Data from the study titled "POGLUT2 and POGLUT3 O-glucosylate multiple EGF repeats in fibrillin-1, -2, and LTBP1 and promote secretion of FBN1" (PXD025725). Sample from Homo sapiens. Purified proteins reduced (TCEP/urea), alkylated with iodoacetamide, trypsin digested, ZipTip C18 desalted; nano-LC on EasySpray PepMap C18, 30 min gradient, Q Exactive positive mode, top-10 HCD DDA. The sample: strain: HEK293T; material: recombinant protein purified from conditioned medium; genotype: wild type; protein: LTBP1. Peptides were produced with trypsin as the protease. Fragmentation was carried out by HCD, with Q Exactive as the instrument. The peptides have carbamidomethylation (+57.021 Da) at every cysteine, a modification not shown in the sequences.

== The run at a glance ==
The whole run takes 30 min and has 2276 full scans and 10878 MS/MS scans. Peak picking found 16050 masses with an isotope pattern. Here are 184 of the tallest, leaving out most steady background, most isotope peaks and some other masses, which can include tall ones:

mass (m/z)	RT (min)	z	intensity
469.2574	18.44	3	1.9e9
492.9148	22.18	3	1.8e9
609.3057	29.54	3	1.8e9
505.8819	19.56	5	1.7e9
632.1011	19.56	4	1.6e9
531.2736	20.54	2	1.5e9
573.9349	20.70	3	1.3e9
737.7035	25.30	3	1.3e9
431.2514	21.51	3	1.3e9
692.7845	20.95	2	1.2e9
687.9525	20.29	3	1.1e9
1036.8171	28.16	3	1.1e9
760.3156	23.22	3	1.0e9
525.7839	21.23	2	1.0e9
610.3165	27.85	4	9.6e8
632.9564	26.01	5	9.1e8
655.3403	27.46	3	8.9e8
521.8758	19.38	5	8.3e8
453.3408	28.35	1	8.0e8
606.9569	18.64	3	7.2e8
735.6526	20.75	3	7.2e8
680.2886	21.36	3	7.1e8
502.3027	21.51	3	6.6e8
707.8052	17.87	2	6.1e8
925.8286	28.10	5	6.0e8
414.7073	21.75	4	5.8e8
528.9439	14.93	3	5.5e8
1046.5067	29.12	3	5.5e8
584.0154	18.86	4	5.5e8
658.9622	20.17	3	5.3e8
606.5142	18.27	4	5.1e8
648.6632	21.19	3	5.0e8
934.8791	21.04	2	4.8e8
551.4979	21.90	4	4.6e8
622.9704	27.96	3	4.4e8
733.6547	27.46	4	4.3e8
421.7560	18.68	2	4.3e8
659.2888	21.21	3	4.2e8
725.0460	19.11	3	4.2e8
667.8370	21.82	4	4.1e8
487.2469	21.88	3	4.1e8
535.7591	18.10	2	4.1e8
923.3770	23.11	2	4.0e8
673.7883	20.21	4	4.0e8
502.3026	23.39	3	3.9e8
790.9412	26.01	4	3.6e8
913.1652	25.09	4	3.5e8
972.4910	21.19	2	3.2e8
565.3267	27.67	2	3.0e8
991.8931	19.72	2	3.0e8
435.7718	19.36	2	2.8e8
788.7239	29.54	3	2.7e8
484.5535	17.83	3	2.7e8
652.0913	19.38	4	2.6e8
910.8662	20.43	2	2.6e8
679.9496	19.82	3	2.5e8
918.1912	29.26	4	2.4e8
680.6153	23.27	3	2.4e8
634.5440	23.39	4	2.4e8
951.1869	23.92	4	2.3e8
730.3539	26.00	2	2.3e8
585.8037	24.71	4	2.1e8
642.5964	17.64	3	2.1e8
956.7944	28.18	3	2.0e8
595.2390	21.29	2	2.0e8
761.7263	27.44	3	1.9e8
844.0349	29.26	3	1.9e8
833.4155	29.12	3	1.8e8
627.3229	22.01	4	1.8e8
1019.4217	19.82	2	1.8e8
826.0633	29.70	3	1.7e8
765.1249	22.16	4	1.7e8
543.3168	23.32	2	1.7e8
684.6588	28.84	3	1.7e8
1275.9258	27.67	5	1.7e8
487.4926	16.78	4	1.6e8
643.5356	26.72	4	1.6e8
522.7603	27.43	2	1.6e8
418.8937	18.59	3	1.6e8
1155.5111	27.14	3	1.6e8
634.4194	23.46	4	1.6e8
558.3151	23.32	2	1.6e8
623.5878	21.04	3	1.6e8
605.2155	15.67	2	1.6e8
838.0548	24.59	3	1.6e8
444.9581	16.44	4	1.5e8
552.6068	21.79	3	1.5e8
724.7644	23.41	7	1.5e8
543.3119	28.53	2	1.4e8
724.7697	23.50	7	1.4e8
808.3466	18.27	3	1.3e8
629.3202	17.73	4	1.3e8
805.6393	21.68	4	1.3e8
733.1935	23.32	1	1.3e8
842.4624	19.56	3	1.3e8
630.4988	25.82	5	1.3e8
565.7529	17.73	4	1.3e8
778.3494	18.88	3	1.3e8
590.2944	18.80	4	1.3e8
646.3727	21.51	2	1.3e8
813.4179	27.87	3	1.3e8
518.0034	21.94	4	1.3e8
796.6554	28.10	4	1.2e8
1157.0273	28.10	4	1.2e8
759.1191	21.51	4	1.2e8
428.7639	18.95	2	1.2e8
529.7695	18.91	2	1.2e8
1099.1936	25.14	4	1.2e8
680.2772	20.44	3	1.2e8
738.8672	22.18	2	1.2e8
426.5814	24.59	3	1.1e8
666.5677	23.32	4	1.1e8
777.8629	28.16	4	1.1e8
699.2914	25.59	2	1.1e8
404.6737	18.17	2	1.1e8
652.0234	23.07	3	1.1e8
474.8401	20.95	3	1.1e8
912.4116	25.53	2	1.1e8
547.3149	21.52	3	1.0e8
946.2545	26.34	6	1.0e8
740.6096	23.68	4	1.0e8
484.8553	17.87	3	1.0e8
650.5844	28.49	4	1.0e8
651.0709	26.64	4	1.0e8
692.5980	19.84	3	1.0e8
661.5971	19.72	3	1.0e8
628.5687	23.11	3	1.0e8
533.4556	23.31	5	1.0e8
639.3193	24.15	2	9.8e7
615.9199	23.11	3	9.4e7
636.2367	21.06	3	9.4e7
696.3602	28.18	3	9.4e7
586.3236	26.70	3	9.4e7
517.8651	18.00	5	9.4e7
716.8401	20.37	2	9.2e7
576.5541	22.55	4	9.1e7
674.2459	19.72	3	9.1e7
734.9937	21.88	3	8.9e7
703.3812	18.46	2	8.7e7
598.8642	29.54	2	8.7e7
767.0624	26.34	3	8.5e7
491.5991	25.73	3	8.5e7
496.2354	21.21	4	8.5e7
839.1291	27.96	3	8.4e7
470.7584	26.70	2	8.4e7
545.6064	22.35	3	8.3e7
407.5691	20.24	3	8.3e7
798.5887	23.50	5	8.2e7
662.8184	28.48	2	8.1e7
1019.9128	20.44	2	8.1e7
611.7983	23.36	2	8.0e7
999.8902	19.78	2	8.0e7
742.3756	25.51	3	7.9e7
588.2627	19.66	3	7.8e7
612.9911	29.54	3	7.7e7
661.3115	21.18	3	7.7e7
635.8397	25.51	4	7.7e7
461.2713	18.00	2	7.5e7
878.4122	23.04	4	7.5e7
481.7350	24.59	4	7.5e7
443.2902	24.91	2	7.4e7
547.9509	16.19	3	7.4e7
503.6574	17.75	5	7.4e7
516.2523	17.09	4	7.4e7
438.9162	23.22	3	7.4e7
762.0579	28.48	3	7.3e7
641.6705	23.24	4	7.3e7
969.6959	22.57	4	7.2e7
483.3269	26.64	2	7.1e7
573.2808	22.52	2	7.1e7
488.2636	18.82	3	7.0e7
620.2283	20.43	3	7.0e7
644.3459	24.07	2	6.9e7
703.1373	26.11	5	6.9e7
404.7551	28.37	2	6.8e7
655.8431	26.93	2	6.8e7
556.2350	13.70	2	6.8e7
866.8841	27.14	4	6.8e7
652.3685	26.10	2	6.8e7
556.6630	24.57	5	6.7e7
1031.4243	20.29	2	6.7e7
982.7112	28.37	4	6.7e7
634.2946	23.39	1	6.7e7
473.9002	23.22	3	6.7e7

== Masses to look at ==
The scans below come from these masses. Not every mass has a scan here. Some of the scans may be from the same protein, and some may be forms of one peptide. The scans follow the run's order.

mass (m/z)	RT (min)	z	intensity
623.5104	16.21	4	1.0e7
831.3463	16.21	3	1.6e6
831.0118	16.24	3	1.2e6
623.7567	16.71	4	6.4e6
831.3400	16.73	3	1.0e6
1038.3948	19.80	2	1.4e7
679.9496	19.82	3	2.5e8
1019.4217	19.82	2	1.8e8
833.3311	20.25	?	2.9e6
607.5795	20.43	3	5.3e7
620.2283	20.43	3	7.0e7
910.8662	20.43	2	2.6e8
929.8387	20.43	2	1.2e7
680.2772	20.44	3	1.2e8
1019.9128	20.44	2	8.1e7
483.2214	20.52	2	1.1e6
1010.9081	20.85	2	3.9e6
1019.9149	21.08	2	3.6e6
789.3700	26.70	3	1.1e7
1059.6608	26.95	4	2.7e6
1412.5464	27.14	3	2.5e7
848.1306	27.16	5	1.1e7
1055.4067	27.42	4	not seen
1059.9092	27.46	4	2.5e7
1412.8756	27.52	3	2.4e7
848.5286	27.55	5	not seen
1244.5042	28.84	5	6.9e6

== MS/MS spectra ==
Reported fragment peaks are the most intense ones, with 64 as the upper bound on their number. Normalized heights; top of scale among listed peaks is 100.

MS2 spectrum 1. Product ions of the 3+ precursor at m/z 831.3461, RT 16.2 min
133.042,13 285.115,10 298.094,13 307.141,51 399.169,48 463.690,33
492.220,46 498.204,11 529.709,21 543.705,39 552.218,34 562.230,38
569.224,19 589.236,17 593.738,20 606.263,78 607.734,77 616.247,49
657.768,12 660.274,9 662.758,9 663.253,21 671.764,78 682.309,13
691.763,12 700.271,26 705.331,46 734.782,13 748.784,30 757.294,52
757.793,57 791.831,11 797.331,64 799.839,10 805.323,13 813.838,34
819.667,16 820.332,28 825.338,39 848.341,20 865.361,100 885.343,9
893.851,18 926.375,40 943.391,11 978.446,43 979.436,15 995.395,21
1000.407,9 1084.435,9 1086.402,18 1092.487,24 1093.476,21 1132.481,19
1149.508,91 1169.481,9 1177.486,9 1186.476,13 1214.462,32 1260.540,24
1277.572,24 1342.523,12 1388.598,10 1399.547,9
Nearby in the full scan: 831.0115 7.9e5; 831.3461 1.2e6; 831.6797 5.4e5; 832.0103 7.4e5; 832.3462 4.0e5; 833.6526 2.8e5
Best match: HCRDIDECQQGNLCVNGQCK via the M+1 peak - secure
From: Latent-transforming growth factor beta-binding protein 1 (LTBP1, Q14766)
Peaks accounted for:
m/z 865.361: y7
m/z 1149.508: y10
m/z 606.263: y5
m/z 671.764: b10++
m/z 607.734: b9++
m/z 797.331: b6
m/z 757.793: b12++ iso1
m/z 757.294: b12++
m/z 307.141: y2
m/z 399.169: b6++
m/z 492.220: y4
m/z 705.331: y6
m/z 978.446: y8
m/z 926.375: b7
m/z 543.705: b8++
m/z 825.338: precursor-NH3+++
m/z 813.838: b13++
m/z 463.690: b7++
m/z 1214.462: b9
m/z 748.784: b12-NH3++
m/z 700.271: b11++
m/z 1092.487: y9
m/z 1260.540: y11-NH3
m/z 1277.572: y11
m/z 663.253: b10-NH3++
m/z 848.341: y7-NH3
m/z 1132.481: y10-NH3
m/z 569.224: b4
m/z 893.851: b14++
m/z 1086.402: b8
m/z 589.236: y5-NH3
m/z 133.042: Imm-C(cam)
m/z 298.094: b2
m/z 805.323: b13-NH3++
m/z 682.309: b5
m/z 1342.523: b10
m/z 691.763: b11-NH3++
m/z 943.391: b15++
m/z 285.115: b4++
m/z 1388.598: y12-NH3
m/z 1177.486: y19++
m/z 1084.435: b18-NH3++
m/z 885.343: b14-NH3++
m/z 1399.547: b11
m/z 662.758: b10-H2O++
m/z 1000.407: b16++

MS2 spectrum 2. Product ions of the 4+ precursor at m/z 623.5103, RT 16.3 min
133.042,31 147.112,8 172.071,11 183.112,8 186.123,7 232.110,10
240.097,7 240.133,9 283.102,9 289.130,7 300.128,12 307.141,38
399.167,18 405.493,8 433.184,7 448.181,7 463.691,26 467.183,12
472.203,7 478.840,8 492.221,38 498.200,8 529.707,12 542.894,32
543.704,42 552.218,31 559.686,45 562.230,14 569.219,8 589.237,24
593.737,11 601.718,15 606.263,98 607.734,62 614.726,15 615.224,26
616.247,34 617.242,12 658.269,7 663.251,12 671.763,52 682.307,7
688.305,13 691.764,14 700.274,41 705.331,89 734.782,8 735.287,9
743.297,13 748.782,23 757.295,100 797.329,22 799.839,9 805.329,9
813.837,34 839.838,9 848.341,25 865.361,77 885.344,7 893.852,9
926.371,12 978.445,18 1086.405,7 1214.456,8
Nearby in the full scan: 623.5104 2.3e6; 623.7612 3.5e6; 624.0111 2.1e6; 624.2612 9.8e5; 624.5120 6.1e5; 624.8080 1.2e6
Best match: HCRDIDECQQGNLCVNGQCK - secure
From: Latent-transforming growth factor beta-binding protein 1 (LTBP1, Q14766)
Peaks accounted for:
m/z 757.295: b12++
m/z 606.263: y5
m/z 705.331: y6
m/z 865.361: y7
m/z 607.734: b9++
m/z 671.763: b10++
m/z 543.704: b8++
m/z 700.274: b11++
m/z 307.141: y2
m/z 492.221: y4
m/z 813.837: b13++
m/z 542.894: b13+++
m/z 133.042: Imm-C(cam)
m/z 463.691: b7++
m/z 848.341: y7-NH3
m/z 589.237: y5-NH3
m/z 748.782: b12-NH3++
m/z 797.329: b6
m/z 978.445: y8
m/z 399.167: b6++
m/z 691.764: b11-NH3++
m/z 688.305: y6-NH3
m/z 663.251: b10-NH3++
m/z 467.183: b11+++
m/z 926.371: b7
m/z 300.128: int QGN
m/z 172.071: int GN
m/z 893.852: b14++
m/z 805.329: b13-NH3++
m/z 405.493: b9+++
m/z 1214.456: b9
m/z 147.112: y1
m/z 569.219: b4
m/z 448.181: b10+++
m/z 1086.405: b8
m/z 433.184: y7++
m/z 885.344: b14-NH3++
m/z 682.307: b5
m/z 289.130: y2-H2O

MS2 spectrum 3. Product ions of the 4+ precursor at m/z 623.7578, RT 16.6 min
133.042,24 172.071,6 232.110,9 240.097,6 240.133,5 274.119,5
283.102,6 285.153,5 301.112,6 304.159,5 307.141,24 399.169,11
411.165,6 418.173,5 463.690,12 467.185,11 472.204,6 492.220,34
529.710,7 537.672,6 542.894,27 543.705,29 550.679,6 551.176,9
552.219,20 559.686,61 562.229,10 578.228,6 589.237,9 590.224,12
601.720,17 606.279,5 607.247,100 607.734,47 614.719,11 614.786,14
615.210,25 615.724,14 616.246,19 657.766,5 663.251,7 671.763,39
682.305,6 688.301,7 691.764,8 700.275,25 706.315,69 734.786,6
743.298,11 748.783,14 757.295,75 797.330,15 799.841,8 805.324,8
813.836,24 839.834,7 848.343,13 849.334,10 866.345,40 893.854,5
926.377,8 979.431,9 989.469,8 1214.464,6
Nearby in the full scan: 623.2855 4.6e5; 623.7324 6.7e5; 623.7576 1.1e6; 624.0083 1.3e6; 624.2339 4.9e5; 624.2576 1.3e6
Relative to scan 2, the neutral mass is about 0.99 Da heavier. Recurring here: that scan's b11++, b11+++, b12++, b13++, b13+++, b14++, y2 and y4. Shifted by that mass: scan 2's y5 to 607.247, y6 to 706.315, y7 to 866.345, y8 to 979.431.
Best match: HCRDIDECQQGNLCVN[+0.9840]GQCK - secure
From: Latent-transforming growth factor beta-binding protein 1 (LTBP1, Q14766)
Peaks accounted for:
m/z 607.247: y5
m/z 757.295: b12++
m/z 706.315: y6
m/z 607.734: b9++
m/z 866.345: y7
m/z 671.763: b10++
m/z 492.220: y4
m/z 543.705: b8++
m/z 542.894: b13+++
m/z 700.275: b11++
m/z 813.836: b13++
m/z 307.141: y2
m/z 133.042: Imm-C(cam)
m/z 797.330: b6
m/z 748.783: b12-NH3++
m/z 848.343: y14++
m/z 590.224: y5-NH3
m/z 463.690: b7++
m/z 399.169: b6++
m/z 467.185: b11+++
m/z 979.431: y8
m/z 926.377: b7
m/z 805.324: b13-NH3++
m/z 691.764: b11-NH3++
m/z 839.834: y14-NH3++
m/z 663.251: b10-NH3++
m/z 1214.464: b9
m/z 301.112: int N[+0.9840]GQ
m/z 682.305: b5
m/z 172.071: int GN
m/z 893.854: b14++
m/z 285.153: int GNL
m/z 418.173: y3-NH3
m/z 274.119: int LC

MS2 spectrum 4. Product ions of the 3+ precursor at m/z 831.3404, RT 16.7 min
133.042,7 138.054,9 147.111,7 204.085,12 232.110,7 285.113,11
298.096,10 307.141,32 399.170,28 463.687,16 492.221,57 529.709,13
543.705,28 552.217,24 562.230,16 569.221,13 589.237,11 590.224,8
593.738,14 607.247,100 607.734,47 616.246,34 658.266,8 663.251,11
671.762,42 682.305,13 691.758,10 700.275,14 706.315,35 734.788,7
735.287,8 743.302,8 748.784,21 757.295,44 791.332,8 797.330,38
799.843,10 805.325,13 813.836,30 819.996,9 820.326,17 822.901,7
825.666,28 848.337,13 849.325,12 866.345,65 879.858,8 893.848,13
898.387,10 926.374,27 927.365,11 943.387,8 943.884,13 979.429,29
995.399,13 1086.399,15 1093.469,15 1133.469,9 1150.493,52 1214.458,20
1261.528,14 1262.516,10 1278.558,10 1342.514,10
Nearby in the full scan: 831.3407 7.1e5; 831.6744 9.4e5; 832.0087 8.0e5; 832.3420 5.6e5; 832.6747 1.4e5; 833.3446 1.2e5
Same neutral mass as scan 3, at another charge and at about the same time. The peaks in common include scan 3's b14++, y2, y4, y5, y6, y7, y8 and y14++.
Best match: HCRDIDECQQGNLCVN[+0.9840]GQCK - secure
From: Latent-transforming growth factor beta-binding protein 1 (LTBP1, Q14766)
Peaks accounted for:
m/z 607.247: y5
m/z 866.345: y7
m/z 492.221: y4
m/z 1150.493: y10
m/z 607.734: b9++
m/z 757.295: b12++
m/z 671.762: b10++
m/z 797.330: b6
m/z 706.315: y6
m/z 307.141: y2
m/z 813.836: b13++
m/z 979.429: y8
m/z 543.705: b8++
m/z 399.170: b6++
m/z 825.666: precursor-NH3+++
m/z 926.374: b7
m/z 748.784: b12-NH3++
m/z 1214.458: b9
m/z 463.687: b7++
m/z 1086.399: b8
m/z 1093.469: y9
m/z 700.275: b11++
m/z 1261.528: y11-NH3
m/z 805.325: b13-NH3++
m/z 569.221: b4
m/z 943.884: b15++ iso1
m/z 848.337: y14++
m/z 893.848: b14++
m/z 682.305: b5
m/z 849.325: y7-NH3
m/z 285.113: b4++
m/z 663.251: b10-NH3++
m/z 691.758: b11-NH3++
m/z 1342.514: b10
m/z 298.096: b2
m/z 1278.558: y11
m/z 1133.469: y10-NH3
m/z 590.224: y5-NH3
m/z 943.387: b15++
m/z 133.042: Imm-C(cam)
m/z 147.111: y1

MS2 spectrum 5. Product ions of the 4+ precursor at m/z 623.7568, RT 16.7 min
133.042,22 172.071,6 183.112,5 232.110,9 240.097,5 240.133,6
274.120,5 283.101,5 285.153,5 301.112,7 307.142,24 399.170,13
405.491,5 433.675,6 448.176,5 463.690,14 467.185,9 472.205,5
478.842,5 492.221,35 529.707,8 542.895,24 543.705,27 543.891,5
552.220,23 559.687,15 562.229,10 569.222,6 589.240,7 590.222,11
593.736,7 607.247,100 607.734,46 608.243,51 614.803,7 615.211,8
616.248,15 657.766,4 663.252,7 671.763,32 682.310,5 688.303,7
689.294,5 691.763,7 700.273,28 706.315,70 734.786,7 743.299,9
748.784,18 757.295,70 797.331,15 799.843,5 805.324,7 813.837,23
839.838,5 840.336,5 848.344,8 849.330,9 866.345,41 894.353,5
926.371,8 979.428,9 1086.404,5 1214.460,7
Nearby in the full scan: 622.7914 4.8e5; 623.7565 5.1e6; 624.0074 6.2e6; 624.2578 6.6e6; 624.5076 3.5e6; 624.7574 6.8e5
Same neutral mass as scan 4, at another charge and at about the same time. Shared peaks include that scan's b13++, y2, y4, y5, y6, y7, y8 and y14++.
Best match: HCRDIDECQQGNLCVN[+0.9840]GQCK - secure
From: Latent-transforming growth factor beta-binding protein 1 (LTBP1, Q14766)
Peaks accounted for:
m/z 607.247: y5
m/z 706.315: y6
m/z 757.295: b12++
m/z 607.734: b9++
m/z 866.345: y7
m/z 492.221: y4
m/z 671.763: b10++
m/z 700.273: b11++
m/z 543.705: b8++
m/z 542.895: b13+++
m/z 307.142: y2
m/z 813.837: b13++
m/z 133.042: Imm-C(cam)
m/z 748.784: b12-NH3++
m/z 797.331: b6
m/z 463.690: b7++
m/z 399.170: b6++
m/z 590.222: y5-NH3
m/z 467.185: b11+++
m/z 979.428: y8
m/z 926.371: b7
m/z 848.344: y14++
m/z 1214.460: b9
m/z 663.252: b10-NH3++
m/z 805.324: b13-NH3++
m/z 691.763: b11-NH3++
m/z 301.112: int N[+0.9840]GQ
m/z 569.222: b4
m/z 172.071: int GN
m/z 433.675: y7++
m/z 840.336: y14-NH3++ iso1
m/z 1086.404: b8
m/z 405.491: b9+++
m/z 448.176: b10+++
m/z 682.310: b5
m/z 274.120: int LC
m/z 689.294: y6-NH3
m/z 285.153: int GNL
m/z 839.838: y14-NH3++

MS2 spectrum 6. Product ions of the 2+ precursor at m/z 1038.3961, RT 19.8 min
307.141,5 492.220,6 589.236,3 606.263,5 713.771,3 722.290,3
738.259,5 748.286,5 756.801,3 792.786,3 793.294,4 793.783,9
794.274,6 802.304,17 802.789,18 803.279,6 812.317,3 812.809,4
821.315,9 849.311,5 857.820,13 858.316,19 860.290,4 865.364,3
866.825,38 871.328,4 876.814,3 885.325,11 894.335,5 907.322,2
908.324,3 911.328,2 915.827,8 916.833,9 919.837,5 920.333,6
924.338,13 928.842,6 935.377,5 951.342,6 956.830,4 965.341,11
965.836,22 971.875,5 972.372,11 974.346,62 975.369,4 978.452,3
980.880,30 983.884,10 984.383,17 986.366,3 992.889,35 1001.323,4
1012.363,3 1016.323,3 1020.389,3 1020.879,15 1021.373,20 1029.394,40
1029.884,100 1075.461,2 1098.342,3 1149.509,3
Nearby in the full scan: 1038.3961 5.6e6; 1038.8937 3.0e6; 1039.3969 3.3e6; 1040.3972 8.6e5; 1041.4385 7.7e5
Best match: unassigned

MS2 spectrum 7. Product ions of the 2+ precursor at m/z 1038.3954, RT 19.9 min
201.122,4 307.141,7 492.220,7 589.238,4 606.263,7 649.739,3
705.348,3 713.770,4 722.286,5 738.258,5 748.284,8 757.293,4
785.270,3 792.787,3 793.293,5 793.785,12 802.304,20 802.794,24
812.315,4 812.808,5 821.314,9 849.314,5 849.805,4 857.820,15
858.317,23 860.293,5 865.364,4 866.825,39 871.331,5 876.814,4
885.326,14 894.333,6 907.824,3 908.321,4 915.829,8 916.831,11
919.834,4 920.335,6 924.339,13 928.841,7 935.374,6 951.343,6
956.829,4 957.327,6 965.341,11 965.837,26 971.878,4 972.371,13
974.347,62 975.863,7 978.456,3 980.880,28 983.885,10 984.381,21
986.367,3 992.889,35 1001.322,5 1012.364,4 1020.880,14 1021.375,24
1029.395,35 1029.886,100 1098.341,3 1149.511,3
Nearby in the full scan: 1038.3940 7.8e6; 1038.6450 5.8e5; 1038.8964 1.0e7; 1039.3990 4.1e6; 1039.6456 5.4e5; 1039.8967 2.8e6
Best match: unidentified

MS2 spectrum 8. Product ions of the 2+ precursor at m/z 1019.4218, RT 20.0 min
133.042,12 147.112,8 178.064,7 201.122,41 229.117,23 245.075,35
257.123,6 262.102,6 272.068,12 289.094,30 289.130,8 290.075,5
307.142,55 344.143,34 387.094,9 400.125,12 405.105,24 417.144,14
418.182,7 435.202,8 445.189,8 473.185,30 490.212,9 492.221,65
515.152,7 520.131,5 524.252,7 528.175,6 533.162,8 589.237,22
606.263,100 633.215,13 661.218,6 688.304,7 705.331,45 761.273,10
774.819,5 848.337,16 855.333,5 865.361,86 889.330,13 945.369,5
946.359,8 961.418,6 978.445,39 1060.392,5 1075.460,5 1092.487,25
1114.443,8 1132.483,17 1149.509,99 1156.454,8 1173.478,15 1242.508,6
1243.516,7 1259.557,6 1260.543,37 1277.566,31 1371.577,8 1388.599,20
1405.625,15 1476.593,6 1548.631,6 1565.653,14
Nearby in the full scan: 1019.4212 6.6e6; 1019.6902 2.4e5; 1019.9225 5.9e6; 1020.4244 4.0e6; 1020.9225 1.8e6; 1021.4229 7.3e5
Relative to scan 2, the neutral mass is about 453.18 Da lighter. Shared peaks include scan 2's y1, y2, y4, y5, y6, y7 and y8. Moved by the same mass: that scan's b5 to 229.117 (b2 here), b6 to 344.143 (b3 here), b7 to 473.185 (b4 here), b8 to 633.215 (b5 here), b9 to 761.273 (b6 here).
Best match: DIDECQQGNLCVNGQCK - secure
From: Latent-transforming growth factor beta-binding protein 1 (LTBP1, Q14766)
Peaks accounted for:
m/z 606.263: y5
m/z 1149.509: y10
m/z 865.361: y7
m/z 492.221: y4
m/z 307.142: y2
m/z 705.331: y6
m/z 201.122: a2
m/z 978.445: y8
m/z 1260.543: y11-NH3
m/z 245.075: int DE
m/z 344.143: b3
m/z 1277.566: y11
m/z 289.094: int CQ
m/z 473.185: b4
m/z 1092.487: y9
m/z 405.105: int DEC
m/z 229.117: b2
m/z 589.237: y5-NH3
m/z 1388.599: y12-NH3
m/z 1132.483: y10-NH3
m/z 848.337: y7-NH3
m/z 1405.625: y12
m/z 1173.478: b10
m/z 1565.653: y13
m/z 633.215: b5
m/z 889.330: b7
m/z 133.042: Imm-C(cam)
m/z 761.273: b6
m/z 387.094: int DEC-H2O
m/z 533.162: int DECQ
m/z 946.359: b8
m/z 147.112: y1
m/z 435.202: y3
m/z 445.189: a4
m/z 289.130: y2-H2O
m/z 1156.454: b10-NH3
m/z 688.304: y6-NH3
m/z 961.418: y8-NH3
m/z 257.123: int QQ
m/z 1548.631: y13-NH3
m/z 1075.460: y9-NH3
m/z 1060.392: b9
m/z 774.819: y13-NH3++

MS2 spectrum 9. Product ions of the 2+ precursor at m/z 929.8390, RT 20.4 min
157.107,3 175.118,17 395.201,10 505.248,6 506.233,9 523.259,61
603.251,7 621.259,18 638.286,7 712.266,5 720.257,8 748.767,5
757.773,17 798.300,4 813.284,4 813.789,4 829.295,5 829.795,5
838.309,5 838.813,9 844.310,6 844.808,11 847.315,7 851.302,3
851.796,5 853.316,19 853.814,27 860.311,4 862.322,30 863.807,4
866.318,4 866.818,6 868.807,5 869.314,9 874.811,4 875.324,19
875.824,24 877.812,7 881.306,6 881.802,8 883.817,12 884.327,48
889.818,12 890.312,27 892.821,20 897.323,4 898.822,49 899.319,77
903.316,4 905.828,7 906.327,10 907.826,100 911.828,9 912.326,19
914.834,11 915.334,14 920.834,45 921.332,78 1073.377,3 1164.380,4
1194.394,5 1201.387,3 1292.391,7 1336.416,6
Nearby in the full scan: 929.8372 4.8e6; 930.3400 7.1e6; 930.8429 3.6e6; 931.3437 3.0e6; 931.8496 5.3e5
Best match: none found

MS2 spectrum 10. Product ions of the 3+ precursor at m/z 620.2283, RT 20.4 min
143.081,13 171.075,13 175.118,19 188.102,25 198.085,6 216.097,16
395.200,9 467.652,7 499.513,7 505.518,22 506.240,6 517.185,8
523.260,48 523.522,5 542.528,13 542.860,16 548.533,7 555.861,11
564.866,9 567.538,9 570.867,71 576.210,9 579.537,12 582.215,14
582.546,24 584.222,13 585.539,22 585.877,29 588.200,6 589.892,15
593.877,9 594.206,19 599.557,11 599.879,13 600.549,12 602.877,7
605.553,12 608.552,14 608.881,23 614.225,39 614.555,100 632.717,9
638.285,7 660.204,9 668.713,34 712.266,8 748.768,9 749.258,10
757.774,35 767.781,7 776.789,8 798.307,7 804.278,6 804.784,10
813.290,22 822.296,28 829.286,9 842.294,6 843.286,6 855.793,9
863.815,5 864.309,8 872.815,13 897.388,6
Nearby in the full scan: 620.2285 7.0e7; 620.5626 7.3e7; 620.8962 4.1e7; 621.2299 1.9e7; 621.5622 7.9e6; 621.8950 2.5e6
Best match: no reliable match

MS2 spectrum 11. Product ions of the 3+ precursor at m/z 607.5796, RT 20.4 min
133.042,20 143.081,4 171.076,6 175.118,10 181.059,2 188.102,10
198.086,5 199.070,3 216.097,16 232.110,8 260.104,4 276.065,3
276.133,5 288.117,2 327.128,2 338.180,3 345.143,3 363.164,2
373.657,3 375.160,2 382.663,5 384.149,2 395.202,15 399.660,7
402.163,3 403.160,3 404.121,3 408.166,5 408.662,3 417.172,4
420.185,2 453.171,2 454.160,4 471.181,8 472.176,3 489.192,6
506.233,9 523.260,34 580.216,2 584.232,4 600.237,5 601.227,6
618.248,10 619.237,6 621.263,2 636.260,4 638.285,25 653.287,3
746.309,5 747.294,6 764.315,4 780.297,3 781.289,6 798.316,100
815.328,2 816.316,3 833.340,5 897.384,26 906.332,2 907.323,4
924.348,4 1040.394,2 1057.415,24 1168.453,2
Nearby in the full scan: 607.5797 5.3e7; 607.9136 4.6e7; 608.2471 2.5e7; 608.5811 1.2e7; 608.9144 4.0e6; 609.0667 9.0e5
Best match: NTEGSFQCVCDQGYR - secure
From: Latent-transforming growth factor beta-binding protein 1 (LTBP1, Q14766)
Peaks accounted for:
m/z 798.316: y6
m/z 523.260: y4
m/z 897.384: y7
m/z 638.285: y5
m/z 1057.415: y8
m/z 133.042: Imm-C(cam)
m/z 216.097: b2
m/z 395.202: y3
m/z 618.248: b6-H2O
m/z 188.102: a2
m/z 175.118: y1
m/z 506.233: y4-NH3
m/z 232.110: int CV-CO
m/z 471.181: b5-H2O
m/z 399.660: y6++
m/z 747.294: b7-NH3
m/z 489.192: b5
m/z 619.237: b6-NH3
m/z 781.289: y6-NH3
m/z 276.133: int FQ
m/z 198.086: b2-H2O
m/z 746.309: b7-H2O
m/z 907.323: b8-NH3
m/z 636.260: b6
m/z 584.232: y9-H2O++
m/z 764.315: b7
m/z 260.104: int CV
m/z 924.348: b8
m/z 404.121: int CDQ
m/z 276.065: int CD
m/z 338.180: y2
m/z 402.163: b4
m/z 345.143: b3
m/z 199.070: b2-NH3
m/z 420.185: int GSFQ
m/z 1040.394: y8-NH3
m/z 327.128: b3-H2O
m/z 288.117: int TEG
m/z 621.263: y5-NH3
m/z 906.332: b8-H2O
m/z 1168.453: y9-NH3
m/z 363.164: int SFQ
m/z 384.149: b4-H2O

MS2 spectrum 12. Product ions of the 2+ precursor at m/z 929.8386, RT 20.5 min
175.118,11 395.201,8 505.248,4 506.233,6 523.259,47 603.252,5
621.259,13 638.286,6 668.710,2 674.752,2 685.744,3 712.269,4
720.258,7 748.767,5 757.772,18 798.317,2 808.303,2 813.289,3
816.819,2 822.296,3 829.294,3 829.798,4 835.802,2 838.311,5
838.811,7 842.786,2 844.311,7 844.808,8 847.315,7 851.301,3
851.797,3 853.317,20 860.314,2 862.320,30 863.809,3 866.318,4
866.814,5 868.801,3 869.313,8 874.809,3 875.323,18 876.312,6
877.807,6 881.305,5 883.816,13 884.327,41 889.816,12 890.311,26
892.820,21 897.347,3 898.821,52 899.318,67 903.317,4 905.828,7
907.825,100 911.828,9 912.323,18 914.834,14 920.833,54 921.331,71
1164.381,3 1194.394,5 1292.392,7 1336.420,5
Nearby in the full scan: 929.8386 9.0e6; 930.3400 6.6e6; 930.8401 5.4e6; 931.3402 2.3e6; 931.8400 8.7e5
Best match: unknown

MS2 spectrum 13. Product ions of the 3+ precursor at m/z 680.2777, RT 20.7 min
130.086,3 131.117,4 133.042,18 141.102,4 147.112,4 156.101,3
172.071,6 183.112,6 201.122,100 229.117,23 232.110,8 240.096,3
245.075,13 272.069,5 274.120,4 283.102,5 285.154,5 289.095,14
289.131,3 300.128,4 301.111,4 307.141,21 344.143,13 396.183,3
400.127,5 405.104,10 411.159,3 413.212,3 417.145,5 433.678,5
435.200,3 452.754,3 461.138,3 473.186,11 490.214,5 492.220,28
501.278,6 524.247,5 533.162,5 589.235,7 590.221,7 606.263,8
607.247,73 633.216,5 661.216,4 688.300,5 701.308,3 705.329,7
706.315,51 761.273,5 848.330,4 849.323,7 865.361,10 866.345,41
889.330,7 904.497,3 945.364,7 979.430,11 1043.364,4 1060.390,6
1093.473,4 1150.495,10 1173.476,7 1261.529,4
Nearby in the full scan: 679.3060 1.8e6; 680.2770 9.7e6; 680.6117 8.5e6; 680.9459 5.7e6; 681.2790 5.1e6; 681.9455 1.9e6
Relative to scan 8, this peptide measures about 0.98 Da heavier. Shared peaks include that scan's b6, b7, b9, b10, y1, y2, y3 and y4. Shifted by that mass: scan 8's y5 to 607.247, y6 to 706.315, y7 to 866.345, y8 to 979.430, y9 to 1093.473.
Best match: DIDECQQGNLCVN[+0.9840]GQCK - secure
From: Latent-transforming growth factor beta-binding protein 1 (LTBP1, Q14766)
Peaks accounted for:
m/z 201.122: a2
m/z 607.247: y5
m/z 706.315: y6
m/z 866.345: y7
m/z 492.220: y4
m/z 229.117: b2
m/z 307.141: y2
m/z 133.042: Imm-C(cam)
m/z 289.095: int CQ
m/z 245.075: int DE
m/z 344.143: b3
m/z 473.186: b4
m/z 979.430: y8
m/z 1150.495: y10
m/z 405.104: int DEC
m/z 889.330: b7
m/z 590.221: y5-NH3
m/z 849.323: y7-NH3
m/z 1173.476: b10
m/z 172.071: int GN
m/z 1060.390: b9
m/z 285.154: int GNL
m/z 633.216: b5
m/z 533.162: int DECQ
m/z 761.273: b6
m/z 433.678: y7++
m/z 490.214: y8++
m/z 1093.473: y9
m/z 274.120: int LC
m/z 300.128: int QGN
m/z 147.112: y1
m/z 301.111: int N[+0.9840]GQ
m/z 1261.529: y11-NH3
m/z 1043.364: b9-NH3
m/z 130.086: y1-NH3
m/z 413.212: int QGNL
m/z 435.200: y3
m/z 289.131: y2-H2O

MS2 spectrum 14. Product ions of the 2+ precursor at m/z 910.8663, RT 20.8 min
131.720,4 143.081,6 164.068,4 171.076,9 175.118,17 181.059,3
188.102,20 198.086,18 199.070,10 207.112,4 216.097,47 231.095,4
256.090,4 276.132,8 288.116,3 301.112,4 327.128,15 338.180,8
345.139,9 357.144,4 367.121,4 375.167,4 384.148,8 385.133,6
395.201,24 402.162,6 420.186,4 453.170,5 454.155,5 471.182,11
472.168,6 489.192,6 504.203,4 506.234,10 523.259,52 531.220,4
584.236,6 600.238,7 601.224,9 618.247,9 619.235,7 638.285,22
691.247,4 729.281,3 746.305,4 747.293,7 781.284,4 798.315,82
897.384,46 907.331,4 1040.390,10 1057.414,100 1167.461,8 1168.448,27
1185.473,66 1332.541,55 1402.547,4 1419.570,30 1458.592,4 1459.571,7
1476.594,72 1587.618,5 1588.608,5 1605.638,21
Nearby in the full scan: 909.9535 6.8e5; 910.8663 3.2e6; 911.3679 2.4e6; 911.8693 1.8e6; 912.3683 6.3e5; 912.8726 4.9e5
The same neutral mass as scan 11, in a different charge state and at about the same time. The peaks in common include scan 11's y1, y2, y3, y4, y5, y6, y7 and y8.
Best match: NTEGSFQCVCDQGYR - secure
From: Latent-transforming growth factor beta-binding protein 1 (LTBP1, Q14766)
Peaks accounted for:
m/z 1057.414: y8
m/z 798.315: y6
m/z 1476.594: y12
m/z 1185.473: y9
m/z 1332.541: y10
m/z 523.259: y4
m/z 216.097: b2
m/z 897.384: y7
m/z 1419.570: y11
m/z 1168.448: y9-NH3
m/z 395.201: y3
m/z 638.285: y5
m/z 1605.638: y13
m/z 188.102: a2
m/z 198.086: b2-H2O
m/z 175.118: y1
m/z 327.128: b3-H2O
m/z 471.182: b5-H2O
m/z 199.070: b2-NH3
m/z 1040.390: y8-NH3
m/z 506.234: y4-NH3
m/z 618.247: b6-H2O
m/z 345.139: b3
m/z 338.180: y2
m/z 276.132: int FQ
m/z 384.148: b4-H2O
m/z 1167.461: y9-H2O
m/z 1459.571: y12-NH3
m/z 619.235: b6-NH3
m/z 747.293: b7-NH3
m/z 402.162: b4
m/z 584.236: y9-H2O++
m/z 385.133: b4-NH3
m/z 489.192: b5
m/z 472.168: b5-NH3
m/z 1588.608: y13-NH3
m/z 1587.618: y13-H2O
m/z 781.284: y6-NH3
m/z 1458.592: y12-H2O
m/z 301.112: int DQG
m/z 746.305: b7-H2O
m/z 231.095: int TE
m/z 420.186: int GSFQ
m/z 1402.547: y11-NH3
m/z 288.116: int TEG

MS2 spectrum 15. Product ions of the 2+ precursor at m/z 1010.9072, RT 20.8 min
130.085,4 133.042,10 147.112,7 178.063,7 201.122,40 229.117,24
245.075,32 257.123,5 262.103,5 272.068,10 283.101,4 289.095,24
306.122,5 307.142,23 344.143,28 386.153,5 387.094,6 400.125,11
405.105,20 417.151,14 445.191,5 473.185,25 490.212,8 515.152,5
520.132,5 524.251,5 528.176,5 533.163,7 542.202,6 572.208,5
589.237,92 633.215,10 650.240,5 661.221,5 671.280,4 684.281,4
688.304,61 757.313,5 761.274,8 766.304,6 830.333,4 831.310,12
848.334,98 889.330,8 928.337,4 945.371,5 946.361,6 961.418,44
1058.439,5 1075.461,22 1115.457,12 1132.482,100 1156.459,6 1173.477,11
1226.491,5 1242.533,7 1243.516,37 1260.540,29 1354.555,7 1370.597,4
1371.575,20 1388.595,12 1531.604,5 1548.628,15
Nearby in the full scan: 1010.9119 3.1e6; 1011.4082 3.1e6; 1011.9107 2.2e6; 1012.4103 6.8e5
Best match: DIDECQQGNLCVN[-17.0265]GQCK - uncertain or DIDECQQGNLCVNGQ[-17.0265]CK - outside chance
From: Latent-transforming growth factor beta-binding protein 1 (LTBP1, Q14766), if the peptide is right
Fragments explained for the leading candidate:
m/z 1132.482: y10
m/z 848.334: y7
m/z 589.237: y5
m/z 688.304: y6
m/z 961.418: y8
m/z 201.122: a2
m/z 1243.516: y11-NH3
m/z 245.075: int DE
m/z 1260.540: y11
m/z 344.143: b3
m/z 473.185: b4
m/z 289.095: int CQ
m/z 229.117: b2
m/z 307.142: y2
m/z 1075.461: y9
m/z 1371.575: y12-NH3
m/z 405.105: int DEC
m/z 1548.628: y13
m/z 417.151: int CQQ
m/z 1115.457: y10-NH3
m/z 831.310: y7-NH3
m/z 1388.595: y12
m/z 1173.477: b10
m/z 133.042: Imm-C(cam)
m/z 633.215: b5
m/z 761.274: b6
m/z 889.330: b7
m/z 147.112: y1
m/z 533.163: int DECQ
m/z 1156.459: b10-NH3
m/z 387.094: int DEC-H2O
m/z 766.304: y13-NH3++
m/z 946.361: b8
m/z 1531.604: y13-NH3
m/z 257.123: int QQ
m/z 445.191: a4
m/z 1058.439: y9-NH3
m/z 572.208: y5-NH3
m/z 928.337: b8-H2O
m/z 283.101: int N[-17.0265]GQ
m/z 671.280: y6-NH3
m/z 130.085: y1-NH3
m/z 830.333: y14-H2O++

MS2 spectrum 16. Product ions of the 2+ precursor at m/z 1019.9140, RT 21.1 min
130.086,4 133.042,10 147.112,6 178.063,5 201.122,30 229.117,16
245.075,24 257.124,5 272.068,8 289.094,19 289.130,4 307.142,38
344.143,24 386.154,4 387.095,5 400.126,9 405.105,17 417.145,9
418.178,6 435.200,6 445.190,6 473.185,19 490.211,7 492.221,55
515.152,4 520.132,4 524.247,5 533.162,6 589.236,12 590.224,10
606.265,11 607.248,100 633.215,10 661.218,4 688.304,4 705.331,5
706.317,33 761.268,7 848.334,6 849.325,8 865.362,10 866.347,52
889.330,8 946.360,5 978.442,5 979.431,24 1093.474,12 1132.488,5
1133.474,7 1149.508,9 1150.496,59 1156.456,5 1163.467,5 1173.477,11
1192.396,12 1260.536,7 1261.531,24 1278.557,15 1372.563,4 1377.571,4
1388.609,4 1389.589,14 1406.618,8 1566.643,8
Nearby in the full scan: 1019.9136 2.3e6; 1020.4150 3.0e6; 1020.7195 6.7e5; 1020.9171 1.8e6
The same neutral mass as scan 13, at another charge and at about the same time. The peaks in common include that scan's y4, y5, y6, y7, y8, y8++, y9 and y10.
Best match: DIDECQQGNLCVN[+0.9840]GQCK - secure
From: Latent-transforming growth factor beta-binding protein 1 (LTBP1, Q14766)
Peaks accounted for:
m/z 607.248: y5
m/z 1150.496: y10
m/z 492.221: y4
m/z 866.347: y7
m/z 307.142: y2
m/z 706.317: y6
m/z 201.122: a2
m/z 344.143: b3
m/z 245.075: int DE
m/z 1261.531: y11-NH3
m/z 979.431: y8
m/z 473.185: b4
m/z 289.094: int CQ
m/z 405.105: int DEC
m/z 229.117: b2
m/z 1278.557: y11
m/z 1389.589: y12-NH3
m/z 1093.474: y9
m/z 1173.477: b10
m/z 590.224: y5-NH3
m/z 133.042: Imm-C(cam)
m/z 633.215: b5
m/z 1566.643: y13
m/z 889.330: b7
m/z 1406.618: y12
m/z 849.325: y7-NH3
m/z 1133.474: y10-NH3
m/z 761.268: b6
m/z 490.211: y8++
m/z 848.334: y14++
m/z 445.190: a4
m/z 147.112: y1
m/z 533.162: int DECQ
m/z 418.178: y3-NH3
m/z 435.200: y3
m/z 387.095: int DEC-H2O
m/z 946.360: b8
m/z 257.124: int QQ
m/z 1156.456: b10-NH3
m/z 130.086: y1-NH3
m/z 289.130: y2-H2O

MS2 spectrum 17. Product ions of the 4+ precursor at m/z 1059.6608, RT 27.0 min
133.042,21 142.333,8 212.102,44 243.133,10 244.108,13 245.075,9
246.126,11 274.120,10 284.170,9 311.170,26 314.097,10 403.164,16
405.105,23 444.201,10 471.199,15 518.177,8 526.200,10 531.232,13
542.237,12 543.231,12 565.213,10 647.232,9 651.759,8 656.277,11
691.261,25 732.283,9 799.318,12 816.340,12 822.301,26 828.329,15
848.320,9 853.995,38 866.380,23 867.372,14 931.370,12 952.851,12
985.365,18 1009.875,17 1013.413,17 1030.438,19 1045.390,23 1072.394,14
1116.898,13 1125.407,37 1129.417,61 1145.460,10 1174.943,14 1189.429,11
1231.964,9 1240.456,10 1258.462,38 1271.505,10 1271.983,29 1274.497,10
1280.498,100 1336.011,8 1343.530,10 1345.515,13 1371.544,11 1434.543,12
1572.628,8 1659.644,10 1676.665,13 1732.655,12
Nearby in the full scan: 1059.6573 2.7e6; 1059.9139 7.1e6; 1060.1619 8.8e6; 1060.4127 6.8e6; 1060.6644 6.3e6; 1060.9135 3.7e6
Best match: GWNGQCLDVDECLEPNVCANGDCSNLEGSYMCSCHK - secure
From: Latent-transforming growth factor beta-binding protein 1 (LTBP1, Q14766)
Peaks accounted for:
m/z 1280.498: y22++
m/z 1129.417: y9
m/z 212.102: int PN
m/z 1258.462: y10
m/z 853.995: y22+++
m/z 1125.407: y19++
m/z 1271.983: y22-NH3++
m/z 311.170: int PNV
m/z 822.301: y6
m/z 691.261: y5
m/z 405.105: int DEC
m/z 1045.390: y18++
m/z 133.042: Imm-C(cam)
m/z 1030.438: b9
m/z 985.365: y7
m/z 1009.875: y17++
m/z 1013.413: b9-NH3
m/z 403.164: int ECL
m/z 471.199: int PNVC
m/z 1174.943: y20++
m/z 1072.394: y8
m/z 531.232: y4
m/z 244.108: b2
m/z 1116.898: y19-NH3++
m/z 1676.665: b14
m/z 952.851: y16++
m/z 816.340: b7
m/z 543.231: b5
m/z 799.318: b7-NH3
m/z 931.370: b8
m/z 1434.543: b12
m/z 1732.655: y14
m/z 542.237: int PNVCA
m/z 1371.544: y11
m/z 246.126: int CL-CO
m/z 656.277: int PNVCAN
m/z 526.200: b5-NH3
m/z 274.120: int CL
m/z 565.213: y9++
m/z 243.133: int LE
m/z 1240.456: y10-H2O
m/z 1274.497: b11
m/z 1145.460: b10
m/z 444.201: y3
m/z 1659.644: b14-NH3
m/z 245.075: int DE
m/z 284.170: y2
m/z 1231.964: y21++
m/z 1336.011: y23-H2O++
m/z 1572.628: y13

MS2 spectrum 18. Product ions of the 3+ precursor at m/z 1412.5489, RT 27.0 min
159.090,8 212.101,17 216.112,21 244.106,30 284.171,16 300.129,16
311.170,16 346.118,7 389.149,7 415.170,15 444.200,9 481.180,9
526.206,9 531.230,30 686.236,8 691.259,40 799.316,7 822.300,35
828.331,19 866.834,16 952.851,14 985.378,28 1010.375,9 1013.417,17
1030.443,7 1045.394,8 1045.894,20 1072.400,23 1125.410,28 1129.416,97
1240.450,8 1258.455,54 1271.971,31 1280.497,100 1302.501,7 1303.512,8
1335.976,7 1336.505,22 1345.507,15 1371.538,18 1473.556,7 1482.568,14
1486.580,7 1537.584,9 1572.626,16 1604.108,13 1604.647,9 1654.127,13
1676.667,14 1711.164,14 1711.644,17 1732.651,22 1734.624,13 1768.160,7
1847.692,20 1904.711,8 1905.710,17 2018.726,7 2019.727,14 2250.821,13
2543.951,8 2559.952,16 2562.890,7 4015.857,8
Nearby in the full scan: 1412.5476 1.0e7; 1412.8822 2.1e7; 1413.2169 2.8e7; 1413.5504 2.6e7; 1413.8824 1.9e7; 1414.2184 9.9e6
Same neutral mass as scan 17, in a different charge state and at about the same time. Recurring here: scan 17's y10, y11, y13, y14, y16++, y18++, y19++ and y22++.
Best match: GWNGQCLDVDECLEPNVCANGDCSNLEGSYMCSCHK - secure
From: Latent-transforming growth factor beta-binding protein 1 (LTBP1, Q14766)
Peaks accounted for:
m/z 1280.497: y22++
m/z 1129.416: y9
m/z 1258.455: y10
m/z 691.259: y5
m/z 822.300: y6
m/z 1271.971: y22-NH3++
m/z 531.230: y4
m/z 244.106: b2
m/z 985.378: y7
m/z 1125.410: y19++
m/z 1072.400: y8
m/z 1336.505: y23-NH3++
m/z 1732.651: y14
m/z 216.112: a2
m/z 1847.692: y15
m/z 1045.894: y18++ iso1
m/z 1371.538: y11
m/z 1905.710: y16 iso1
m/z 1013.417: b9-NH3
m/z 212.101: int PN
m/z 300.129: int NGQ
m/z 284.171: y2
m/z 311.170: int PNV
m/z 866.834: y14++
m/z 1572.626: y13
m/z 2559.952: y22
m/z 415.170: b4
m/z 2019.727: y17 iso1
m/z 1676.667: b14
m/z 952.851: y16++
m/z 526.206: b5-NH3
m/z 444.200: y3
m/z 1537.584: y26-NH3++
m/z 1240.450: y10-H2O
m/z 159.090: Imm-W
m/z 1045.394: y18++
m/z 686.236: b6-NH3
m/z 1904.711: y16
m/z 1030.443: b9
m/z 2018.726: y17
m/z 346.118: int GQC
m/z 389.149: int CLD
m/z 799.316: b7-NH3

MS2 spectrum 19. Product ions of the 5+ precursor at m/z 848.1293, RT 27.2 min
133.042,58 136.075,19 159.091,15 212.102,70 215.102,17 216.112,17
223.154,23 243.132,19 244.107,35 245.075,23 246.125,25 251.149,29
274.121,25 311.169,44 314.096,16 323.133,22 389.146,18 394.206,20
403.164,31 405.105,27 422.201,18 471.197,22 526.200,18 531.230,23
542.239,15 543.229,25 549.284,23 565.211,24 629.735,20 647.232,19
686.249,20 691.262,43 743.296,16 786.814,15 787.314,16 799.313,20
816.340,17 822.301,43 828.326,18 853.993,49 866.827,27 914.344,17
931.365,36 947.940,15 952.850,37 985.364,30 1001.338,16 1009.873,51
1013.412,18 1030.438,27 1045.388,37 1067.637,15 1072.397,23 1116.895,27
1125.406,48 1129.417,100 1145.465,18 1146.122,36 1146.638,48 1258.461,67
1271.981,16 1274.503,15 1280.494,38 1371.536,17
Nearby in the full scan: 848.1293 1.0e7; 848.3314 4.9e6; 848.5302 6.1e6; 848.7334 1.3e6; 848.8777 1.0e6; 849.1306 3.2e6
Best match: GWNGQCLDVDECLEPNVCANGDCSNLEGSYMCSCHK via the M+1 peak - secure
From: Latent-transforming growth factor beta-binding protein 1 (LTBP1, Q14766)
Peaks accounted for:
m/z 1129.417: y9
m/z 212.102: int PN
m/z 1258.461: y10
m/z 133.042: Imm-C(cam)
m/z 1009.873: y17++
m/z 853.993: y22+++
m/z 1125.406: y19++
m/z 311.169: int PNV
m/z 822.301: y6
m/z 691.262: y5
m/z 1280.494: y22++
m/z 1045.388: y18++
m/z 952.850: y16++
m/z 931.365: b8
m/z 244.107: b2
m/z 403.164: int ECL
m/z 985.364: y7
m/z 866.827: y14++
m/z 1030.438: b9
m/z 1116.895: y19-NH3++
m/z 405.105: int DEC
m/z 274.121: int CL
m/z 246.125: int CL-CO
m/z 543.229: b5
m/z 565.211: y9++
m/z 531.230: y4
m/z 1072.397: y8
m/z 245.075: int DE
m/z 471.197: int PNVC
m/z 629.735: y10++
m/z 799.313: b7-NH3
m/z 243.132: int LE
m/z 136.075: Imm-Y
m/z 389.146: int CLD
m/z 1013.412: b9-NH3
m/z 1145.465: b10
m/z 526.200: b5-NH3
m/z 215.102: int DV
m/z 914.344: b8-NH3
m/z 1371.536: y11
m/z 816.340: b7
m/z 216.112: a2
m/z 1271.981: y22-NH3++
m/z 787.314: y13++ iso1
m/z 743.296: y12++
m/z 786.814: y13++
m/z 1274.503: b11
m/z 159.091: Imm-W
m/z 542.239: int PNVCA

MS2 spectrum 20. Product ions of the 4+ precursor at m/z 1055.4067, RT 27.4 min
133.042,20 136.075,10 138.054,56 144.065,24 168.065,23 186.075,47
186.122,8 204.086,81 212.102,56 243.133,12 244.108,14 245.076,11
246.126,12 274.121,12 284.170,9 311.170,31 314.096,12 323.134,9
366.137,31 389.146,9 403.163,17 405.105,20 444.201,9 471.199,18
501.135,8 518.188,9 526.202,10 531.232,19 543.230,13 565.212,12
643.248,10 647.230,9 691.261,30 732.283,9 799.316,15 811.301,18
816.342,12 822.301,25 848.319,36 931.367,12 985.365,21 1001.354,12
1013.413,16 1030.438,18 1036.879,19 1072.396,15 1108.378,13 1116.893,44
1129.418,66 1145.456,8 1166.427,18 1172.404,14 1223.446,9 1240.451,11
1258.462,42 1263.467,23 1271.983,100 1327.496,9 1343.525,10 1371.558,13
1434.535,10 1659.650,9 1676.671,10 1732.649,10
Relative to scan 17, the neutral mass is about 17.02 Da lighter. The peaks in common include that scan's y5, y6, y7, y8, y9, y9++, y10 and y14. Shifted by that mass, divided by the ion's charge: scan 17's y17++ to 1001.354, y18++ to 1036.879, y19++ to 1116.893, y20++ to 1166.427, y21++ to 1223.446.
Best match: GWNGQCLDVDECLEPNVCAN[-17.0265]GDCSNLEGSYMCSCHK - uncertain or GWNGQCLDVDECLEPNVCANGDCSN[-17.0265]LEGSYMCSCHK - outside chance
From: Latent-transforming growth factor beta-binding protein 1 (LTBP1, Q14766), if the peptide is right
Fragments explained for the leading candidate:
m/z 1271.983: y22++
m/z 1129.418: y9
m/z 212.102: int PN
m/z 1116.893: y19++
m/z 1258.462: y10
m/z 848.319: y22+++
m/z 311.170: int PNV
m/z 691.261: y5
m/z 822.301: y6
m/z 1263.467: y22-NH3++
m/z 985.365: y7
m/z 405.105: int DEC
m/z 133.042: Imm-C(cam)
m/z 1036.879: y18++
m/z 531.232: y4
m/z 1166.427: y20++
m/z 471.199: int PNVC
m/z 1030.438: b9
m/z 403.163: int ECL
m/z 1013.413: b9-NH3
m/z 1072.396: y8
m/z 799.316: b7-NH3
m/z 244.108: b2
m/z 1108.378: y19-NH3++
m/z 543.230: b5
m/z 246.126: int CL-CO
m/z 1001.354: y17++
m/z 816.342: b7
m/z 243.133: int LE
m/z 931.367: b8
m/z 565.212: y9++
m/z 274.121: int CL
m/z 245.076: int DE
m/z 1240.451: y10-H2O
m/z 1434.535: b12
m/z 136.075: Imm-Y
m/z 1676.671: b14
m/z 1732.649: y14
m/z 526.202: b5-NH3
m/z 389.146: int CLD
m/z 1327.496: y23-H2O++
m/z 284.170: y2
m/z 444.201: y3
m/z 1223.446: y21++
m/z 518.188: int DECL
m/z 1145.456: b10

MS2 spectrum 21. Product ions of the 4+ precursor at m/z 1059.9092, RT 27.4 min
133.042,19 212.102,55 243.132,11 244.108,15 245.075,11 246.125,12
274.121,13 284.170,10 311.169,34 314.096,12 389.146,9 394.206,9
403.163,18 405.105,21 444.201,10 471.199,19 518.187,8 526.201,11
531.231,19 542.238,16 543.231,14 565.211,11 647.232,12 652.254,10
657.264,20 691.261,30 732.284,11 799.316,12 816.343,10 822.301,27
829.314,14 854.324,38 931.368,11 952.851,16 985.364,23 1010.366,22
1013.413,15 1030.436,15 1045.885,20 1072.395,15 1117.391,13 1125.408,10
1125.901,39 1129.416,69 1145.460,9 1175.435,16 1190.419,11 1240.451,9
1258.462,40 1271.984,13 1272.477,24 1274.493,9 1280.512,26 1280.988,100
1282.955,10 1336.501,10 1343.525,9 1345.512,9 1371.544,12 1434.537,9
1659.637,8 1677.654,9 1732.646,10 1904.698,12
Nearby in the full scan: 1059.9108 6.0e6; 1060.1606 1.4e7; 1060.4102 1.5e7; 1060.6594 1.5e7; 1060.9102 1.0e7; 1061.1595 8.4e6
Relative to scan 18, the neutral mass is about 0.98 Da heavier. Shared peaks include that scan's y7, y8, y9, y10, y11, y14, y16 and y16++. Moved by the same mass, divided by the ion's charge: scan 18's y18++ to 1045.885, y19++ to 1125.901, y22++ to 1280.988.
Best match: GWNGQCLDVDECLEPNVCAN[+0.9840]GDCSNLEGSYMCSCHK - secure
From: Latent-transforming growth factor beta-binding protein 1 (LTBP1, Q14766)
Peaks accounted for:
m/z 1280.988: y22++
m/z 1129.416: y9
m/z 212.102: int PN
m/z 1258.462: y10
m/z 1125.901: y19++
m/z 854.324: y22+++
m/z 311.169: int PNV
m/z 691.261: y5
m/z 822.301: y6
m/z 1272.477: y22-NH3++
m/z 985.364: y7
m/z 1010.366: y17++
m/z 405.105: int DEC
m/z 1045.885: y18++
m/z 657.264: int PNVCAN[+0.9840]
m/z 133.042: Imm-C(cam)
m/z 471.199: int PNVC
m/z 531.231: y4
m/z 403.163: int ECL
m/z 1175.435: y20++
m/z 952.851: y16++
m/z 542.238: int PNVCA
m/z 1030.436: b9
m/z 1072.395: y8
m/z 1013.413: b9-NH3
m/z 244.108: b2
m/z 543.231: b5
m/z 1271.984: y22-H2O++
m/z 1117.391: y19-NH3++
m/z 274.121: int CL
m/z 1904.698: y16
m/z 799.316: b7-NH3
m/z 1371.544: y11
m/z 246.125: int CL-CO
m/z 931.368: b8
m/z 245.075: int DE
m/z 565.211: y9++
m/z 243.132: int LE
m/z 526.201: b5-NH3
m/z 1336.501: y23-H2O++
m/z 816.343: b7
m/z 1732.646: y14
m/z 284.170: y2
m/z 444.201: y3
m/z 1274.493: b11
m/z 1345.512: y23++
m/z 1434.537: b12
m/z 1240.451: y10-H2O
m/z 1145.460: b10
m/z 389.146: int CLD
m/z 1659.637: b14-NH3
m/z 518.187: int DECL

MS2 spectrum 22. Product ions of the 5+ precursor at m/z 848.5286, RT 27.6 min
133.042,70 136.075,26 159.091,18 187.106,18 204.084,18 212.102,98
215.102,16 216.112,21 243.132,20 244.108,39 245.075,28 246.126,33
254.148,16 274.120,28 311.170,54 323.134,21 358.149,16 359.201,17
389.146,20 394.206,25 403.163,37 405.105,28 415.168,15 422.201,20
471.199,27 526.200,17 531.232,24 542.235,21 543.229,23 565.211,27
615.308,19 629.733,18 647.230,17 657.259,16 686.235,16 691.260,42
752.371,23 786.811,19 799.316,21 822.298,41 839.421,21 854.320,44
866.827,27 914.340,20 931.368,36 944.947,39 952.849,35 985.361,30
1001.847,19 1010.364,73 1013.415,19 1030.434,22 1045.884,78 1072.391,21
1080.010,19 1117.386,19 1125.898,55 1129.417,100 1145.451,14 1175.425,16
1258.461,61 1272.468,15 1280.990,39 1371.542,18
Best match: GWNGQCLDVDECLEPNVCAN[+0.9840]GDCSNLEGSYMCSCHK via the M+2 peak - probable
From: Latent-transforming growth factor beta-binding protein 1 (LTBP1, Q14766)
Peaks accounted for:
m/z 1129.417: y9
m/z 212.102: int PN
m/z 1045.884: y18++
m/z 1010.364: y17++
m/z 133.042: Imm-C(cam)
m/z 1258.461: y10
m/z 1125.898: y19++
m/z 311.170: int PNV
m/z 854.320: y22+++
m/z 691.260: y5
m/z 822.298: y6
m/z 1280.990: y22++
m/z 244.108: b2
m/z 403.163: int ECL
m/z 931.368: b8
m/z 952.849: y16++
m/z 246.126: int CL-CO
m/z 985.361: y7
m/z 405.105: int DEC
m/z 245.075: int DE
m/z 274.120: int CL
m/z 866.827: y14++
m/z 471.199: int PNVC
m/z 565.211: y9++
m/z 136.075: Imm-Y
m/z 531.232: y4
m/z 543.229: b5
m/z 1030.434: b9
m/z 542.235: int PNVCA
m/z 799.316: b7-NH3
m/z 1072.391: y8
m/z 216.112: a2
m/z 243.132: int LE
m/z 914.340: b8-NH3
m/z 389.146: int CLD
m/z 1001.847: y17-NH3++
m/z 1117.386: y19-NH3++
m/z 786.811: y13++
m/z 1013.415: b9-NH3
m/z 1371.542: y11
m/z 159.091: Imm-W
m/z 629.733: y10++
m/z 187.106: int DV-CO
m/z 526.200: b5-NH3
m/z 358.149: b3
m/z 215.102: int DV
m/z 686.235: b6-NH3
m/z 657.259: int PNVCAN[+0.9840]
m/z 1175.425: y20++
m/z 1272.468: y22-NH3++
m/z 415.168: b4
m/z 1145.451: b10

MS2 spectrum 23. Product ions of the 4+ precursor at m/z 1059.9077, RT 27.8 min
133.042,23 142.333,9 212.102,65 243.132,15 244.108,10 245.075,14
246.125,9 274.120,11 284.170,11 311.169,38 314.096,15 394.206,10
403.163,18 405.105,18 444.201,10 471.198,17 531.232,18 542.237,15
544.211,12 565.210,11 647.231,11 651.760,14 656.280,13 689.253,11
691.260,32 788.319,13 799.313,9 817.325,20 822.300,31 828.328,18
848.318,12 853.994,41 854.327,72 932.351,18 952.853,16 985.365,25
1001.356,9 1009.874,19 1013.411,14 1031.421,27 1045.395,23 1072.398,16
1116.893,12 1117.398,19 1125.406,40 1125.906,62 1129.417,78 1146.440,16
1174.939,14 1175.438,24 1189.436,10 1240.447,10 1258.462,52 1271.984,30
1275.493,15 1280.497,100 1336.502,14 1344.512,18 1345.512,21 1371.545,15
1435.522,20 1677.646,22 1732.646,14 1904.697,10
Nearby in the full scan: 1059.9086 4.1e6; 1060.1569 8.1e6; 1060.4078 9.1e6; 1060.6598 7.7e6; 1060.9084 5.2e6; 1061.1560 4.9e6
The same precursor as scan 21 and at about the same time. A modification may sit on another residue here, which would move the fragments between the two sites. Shared peaks include that scan's y8, y9, y9++, y10, y11, y14, y16 and y16++.
Best match: GWN[+0.9840]GQCLDVDECLEPNVCANGDCSNLEGSYMCSCHK - probable
From: Latent-transforming growth factor beta-binding protein 1 (LTBP1, Q14766)
Peaks accounted for:
m/z 1280.497: y22++
m/z 1129.417: y9
m/z 854.327: y22+++ iso1
m/z 212.102: int PN
m/z 1125.906: y19++ iso1
m/z 1258.462: y10
m/z 853.994: y22+++
m/z 1125.406: y19++
m/z 311.169: int PNV
m/z 691.260: y5
m/z 822.300: y6
m/z 1271.984: y22-NH3++
m/z 1031.421: b9
m/z 985.365: y7
m/z 1175.438: y20++ iso1
m/z 1045.395: y18++
m/z 133.042: Imm-C(cam)
m/z 1677.646: b14
m/z 1435.522: b12
m/z 817.325: b7
m/z 1009.874: y17++
m/z 1117.398: y19-NH3++ iso1
m/z 531.232: y4
m/z 405.105: int DEC
m/z 932.351: b8
m/z 403.163: int ECL
m/z 471.198: int PNVC
m/z 1072.398: y8
m/z 952.853: y16++
m/z 1146.440: b10
m/z 1275.493: b11
m/z 542.237: int PNVCA
m/z 243.132: int LE
m/z 1371.545: y11
m/z 1732.646: y14
m/z 1336.502: y23-NH3++
m/z 1174.939: y20++
m/z 1013.411: b9-H2O
m/z 245.075: int DE
m/z 656.280: int PNVCAN
m/z 1116.893: y19-NH3++
m/z 544.211: b5
m/z 565.210: y9++
m/z 284.170: y2
m/z 274.120: int CL
m/z 244.108: b2
m/z 1904.697: y16
m/z 1240.447: y10-H2O
m/z 444.201: y3
m/z 799.313: b7-H2O
m/z 246.125: int CL-CO
m/z 1001.356: y17-NH3++

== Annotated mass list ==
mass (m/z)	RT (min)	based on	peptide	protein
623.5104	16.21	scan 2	HCRDIDECQQGNLCVNGQCK	LTBP1
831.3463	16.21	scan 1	HCRDIDECQQGNLCVNGQCK via the M+1 peak	LTBP1
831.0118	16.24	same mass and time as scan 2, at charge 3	HCRDIDECQQGNLCVNGQCK	LTBP1
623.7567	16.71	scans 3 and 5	HCRDIDECQQGNLCVN[+0.9840]GQCK	LTBP1
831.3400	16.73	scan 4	HCRDIDECQQGNLCVN[+0.9840]GQCK	LTBP1
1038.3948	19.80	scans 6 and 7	no label	-
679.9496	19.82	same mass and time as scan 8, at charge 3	DIDECQQGNLCVNGQCK	LTBP1
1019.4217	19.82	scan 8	DIDECQQGNLCVNGQCK	LTBP1
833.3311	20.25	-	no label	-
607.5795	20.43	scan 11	NTEGSFQCVCDQGYR	LTBP1
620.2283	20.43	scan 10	no label	-
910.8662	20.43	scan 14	NTEGSFQCVCDQGYR	LTBP1
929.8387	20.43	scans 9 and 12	no label	-
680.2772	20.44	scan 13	DIDECQQGNLCVN[+0.9840]GQCK	LTBP1
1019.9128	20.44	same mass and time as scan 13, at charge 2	DIDECQQGNLCVN[+0.9840]GQCK	LTBP1
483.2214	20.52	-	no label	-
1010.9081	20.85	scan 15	DIDECQQGNLCVN[-17.0265]GQCK (only a guess)	LTBP1, if the peptide is right
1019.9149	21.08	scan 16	DIDECQQGNLCVN[+0.9840]GQCK	LTBP1
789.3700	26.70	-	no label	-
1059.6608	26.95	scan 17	GWNGQCLDVDECLEPNVCANGDCSNLEGSYMCSCHK	LTBP1
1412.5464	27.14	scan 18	GWNGQCLDVDECLEPNVCANGDCSNLEGSYMCSCHK	LTBP1
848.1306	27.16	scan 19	GWNGQCLDVDECLEPNVCANGDCSNLEGSYMCSCHK via the M+1 peak	LTBP1
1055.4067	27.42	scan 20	GWNGQCLDVDECLEPNVCAN[-17.0265]GDCSNLEGSYMCSCHK (uncertain)	LTBP1, if the peptide is right
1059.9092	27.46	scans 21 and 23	GWNGQCLDVDECLEPNVCAN[+0.9840]GDCSNLEGSYMCSCHK	LTBP1
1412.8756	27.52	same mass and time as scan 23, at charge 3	GWN[+0.9840]GQCLDVDECLEPNVCANGDCSNLEGSYMCSCHK	LTBP1
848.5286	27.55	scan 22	GWNGQCLDVDECLEPNVCAN[+0.9840]GDCSNLEGSYMCSCHK via the M+2 peak	LTBP1
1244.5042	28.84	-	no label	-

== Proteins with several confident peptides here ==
- Scans 1, 2, 3, 4, 5, 8, 11, 13, 14, 16, 17, 18, 19, 21, 22 and 23: 4 peptides of Latent-transforming growth factor beta-binding protein 1 (LTBP1, Q14766). These scans cover residues 1031-1066, 1076-1095 and 1137-1151 of its 1721 residues. Scans 15 and 20 may belong here too.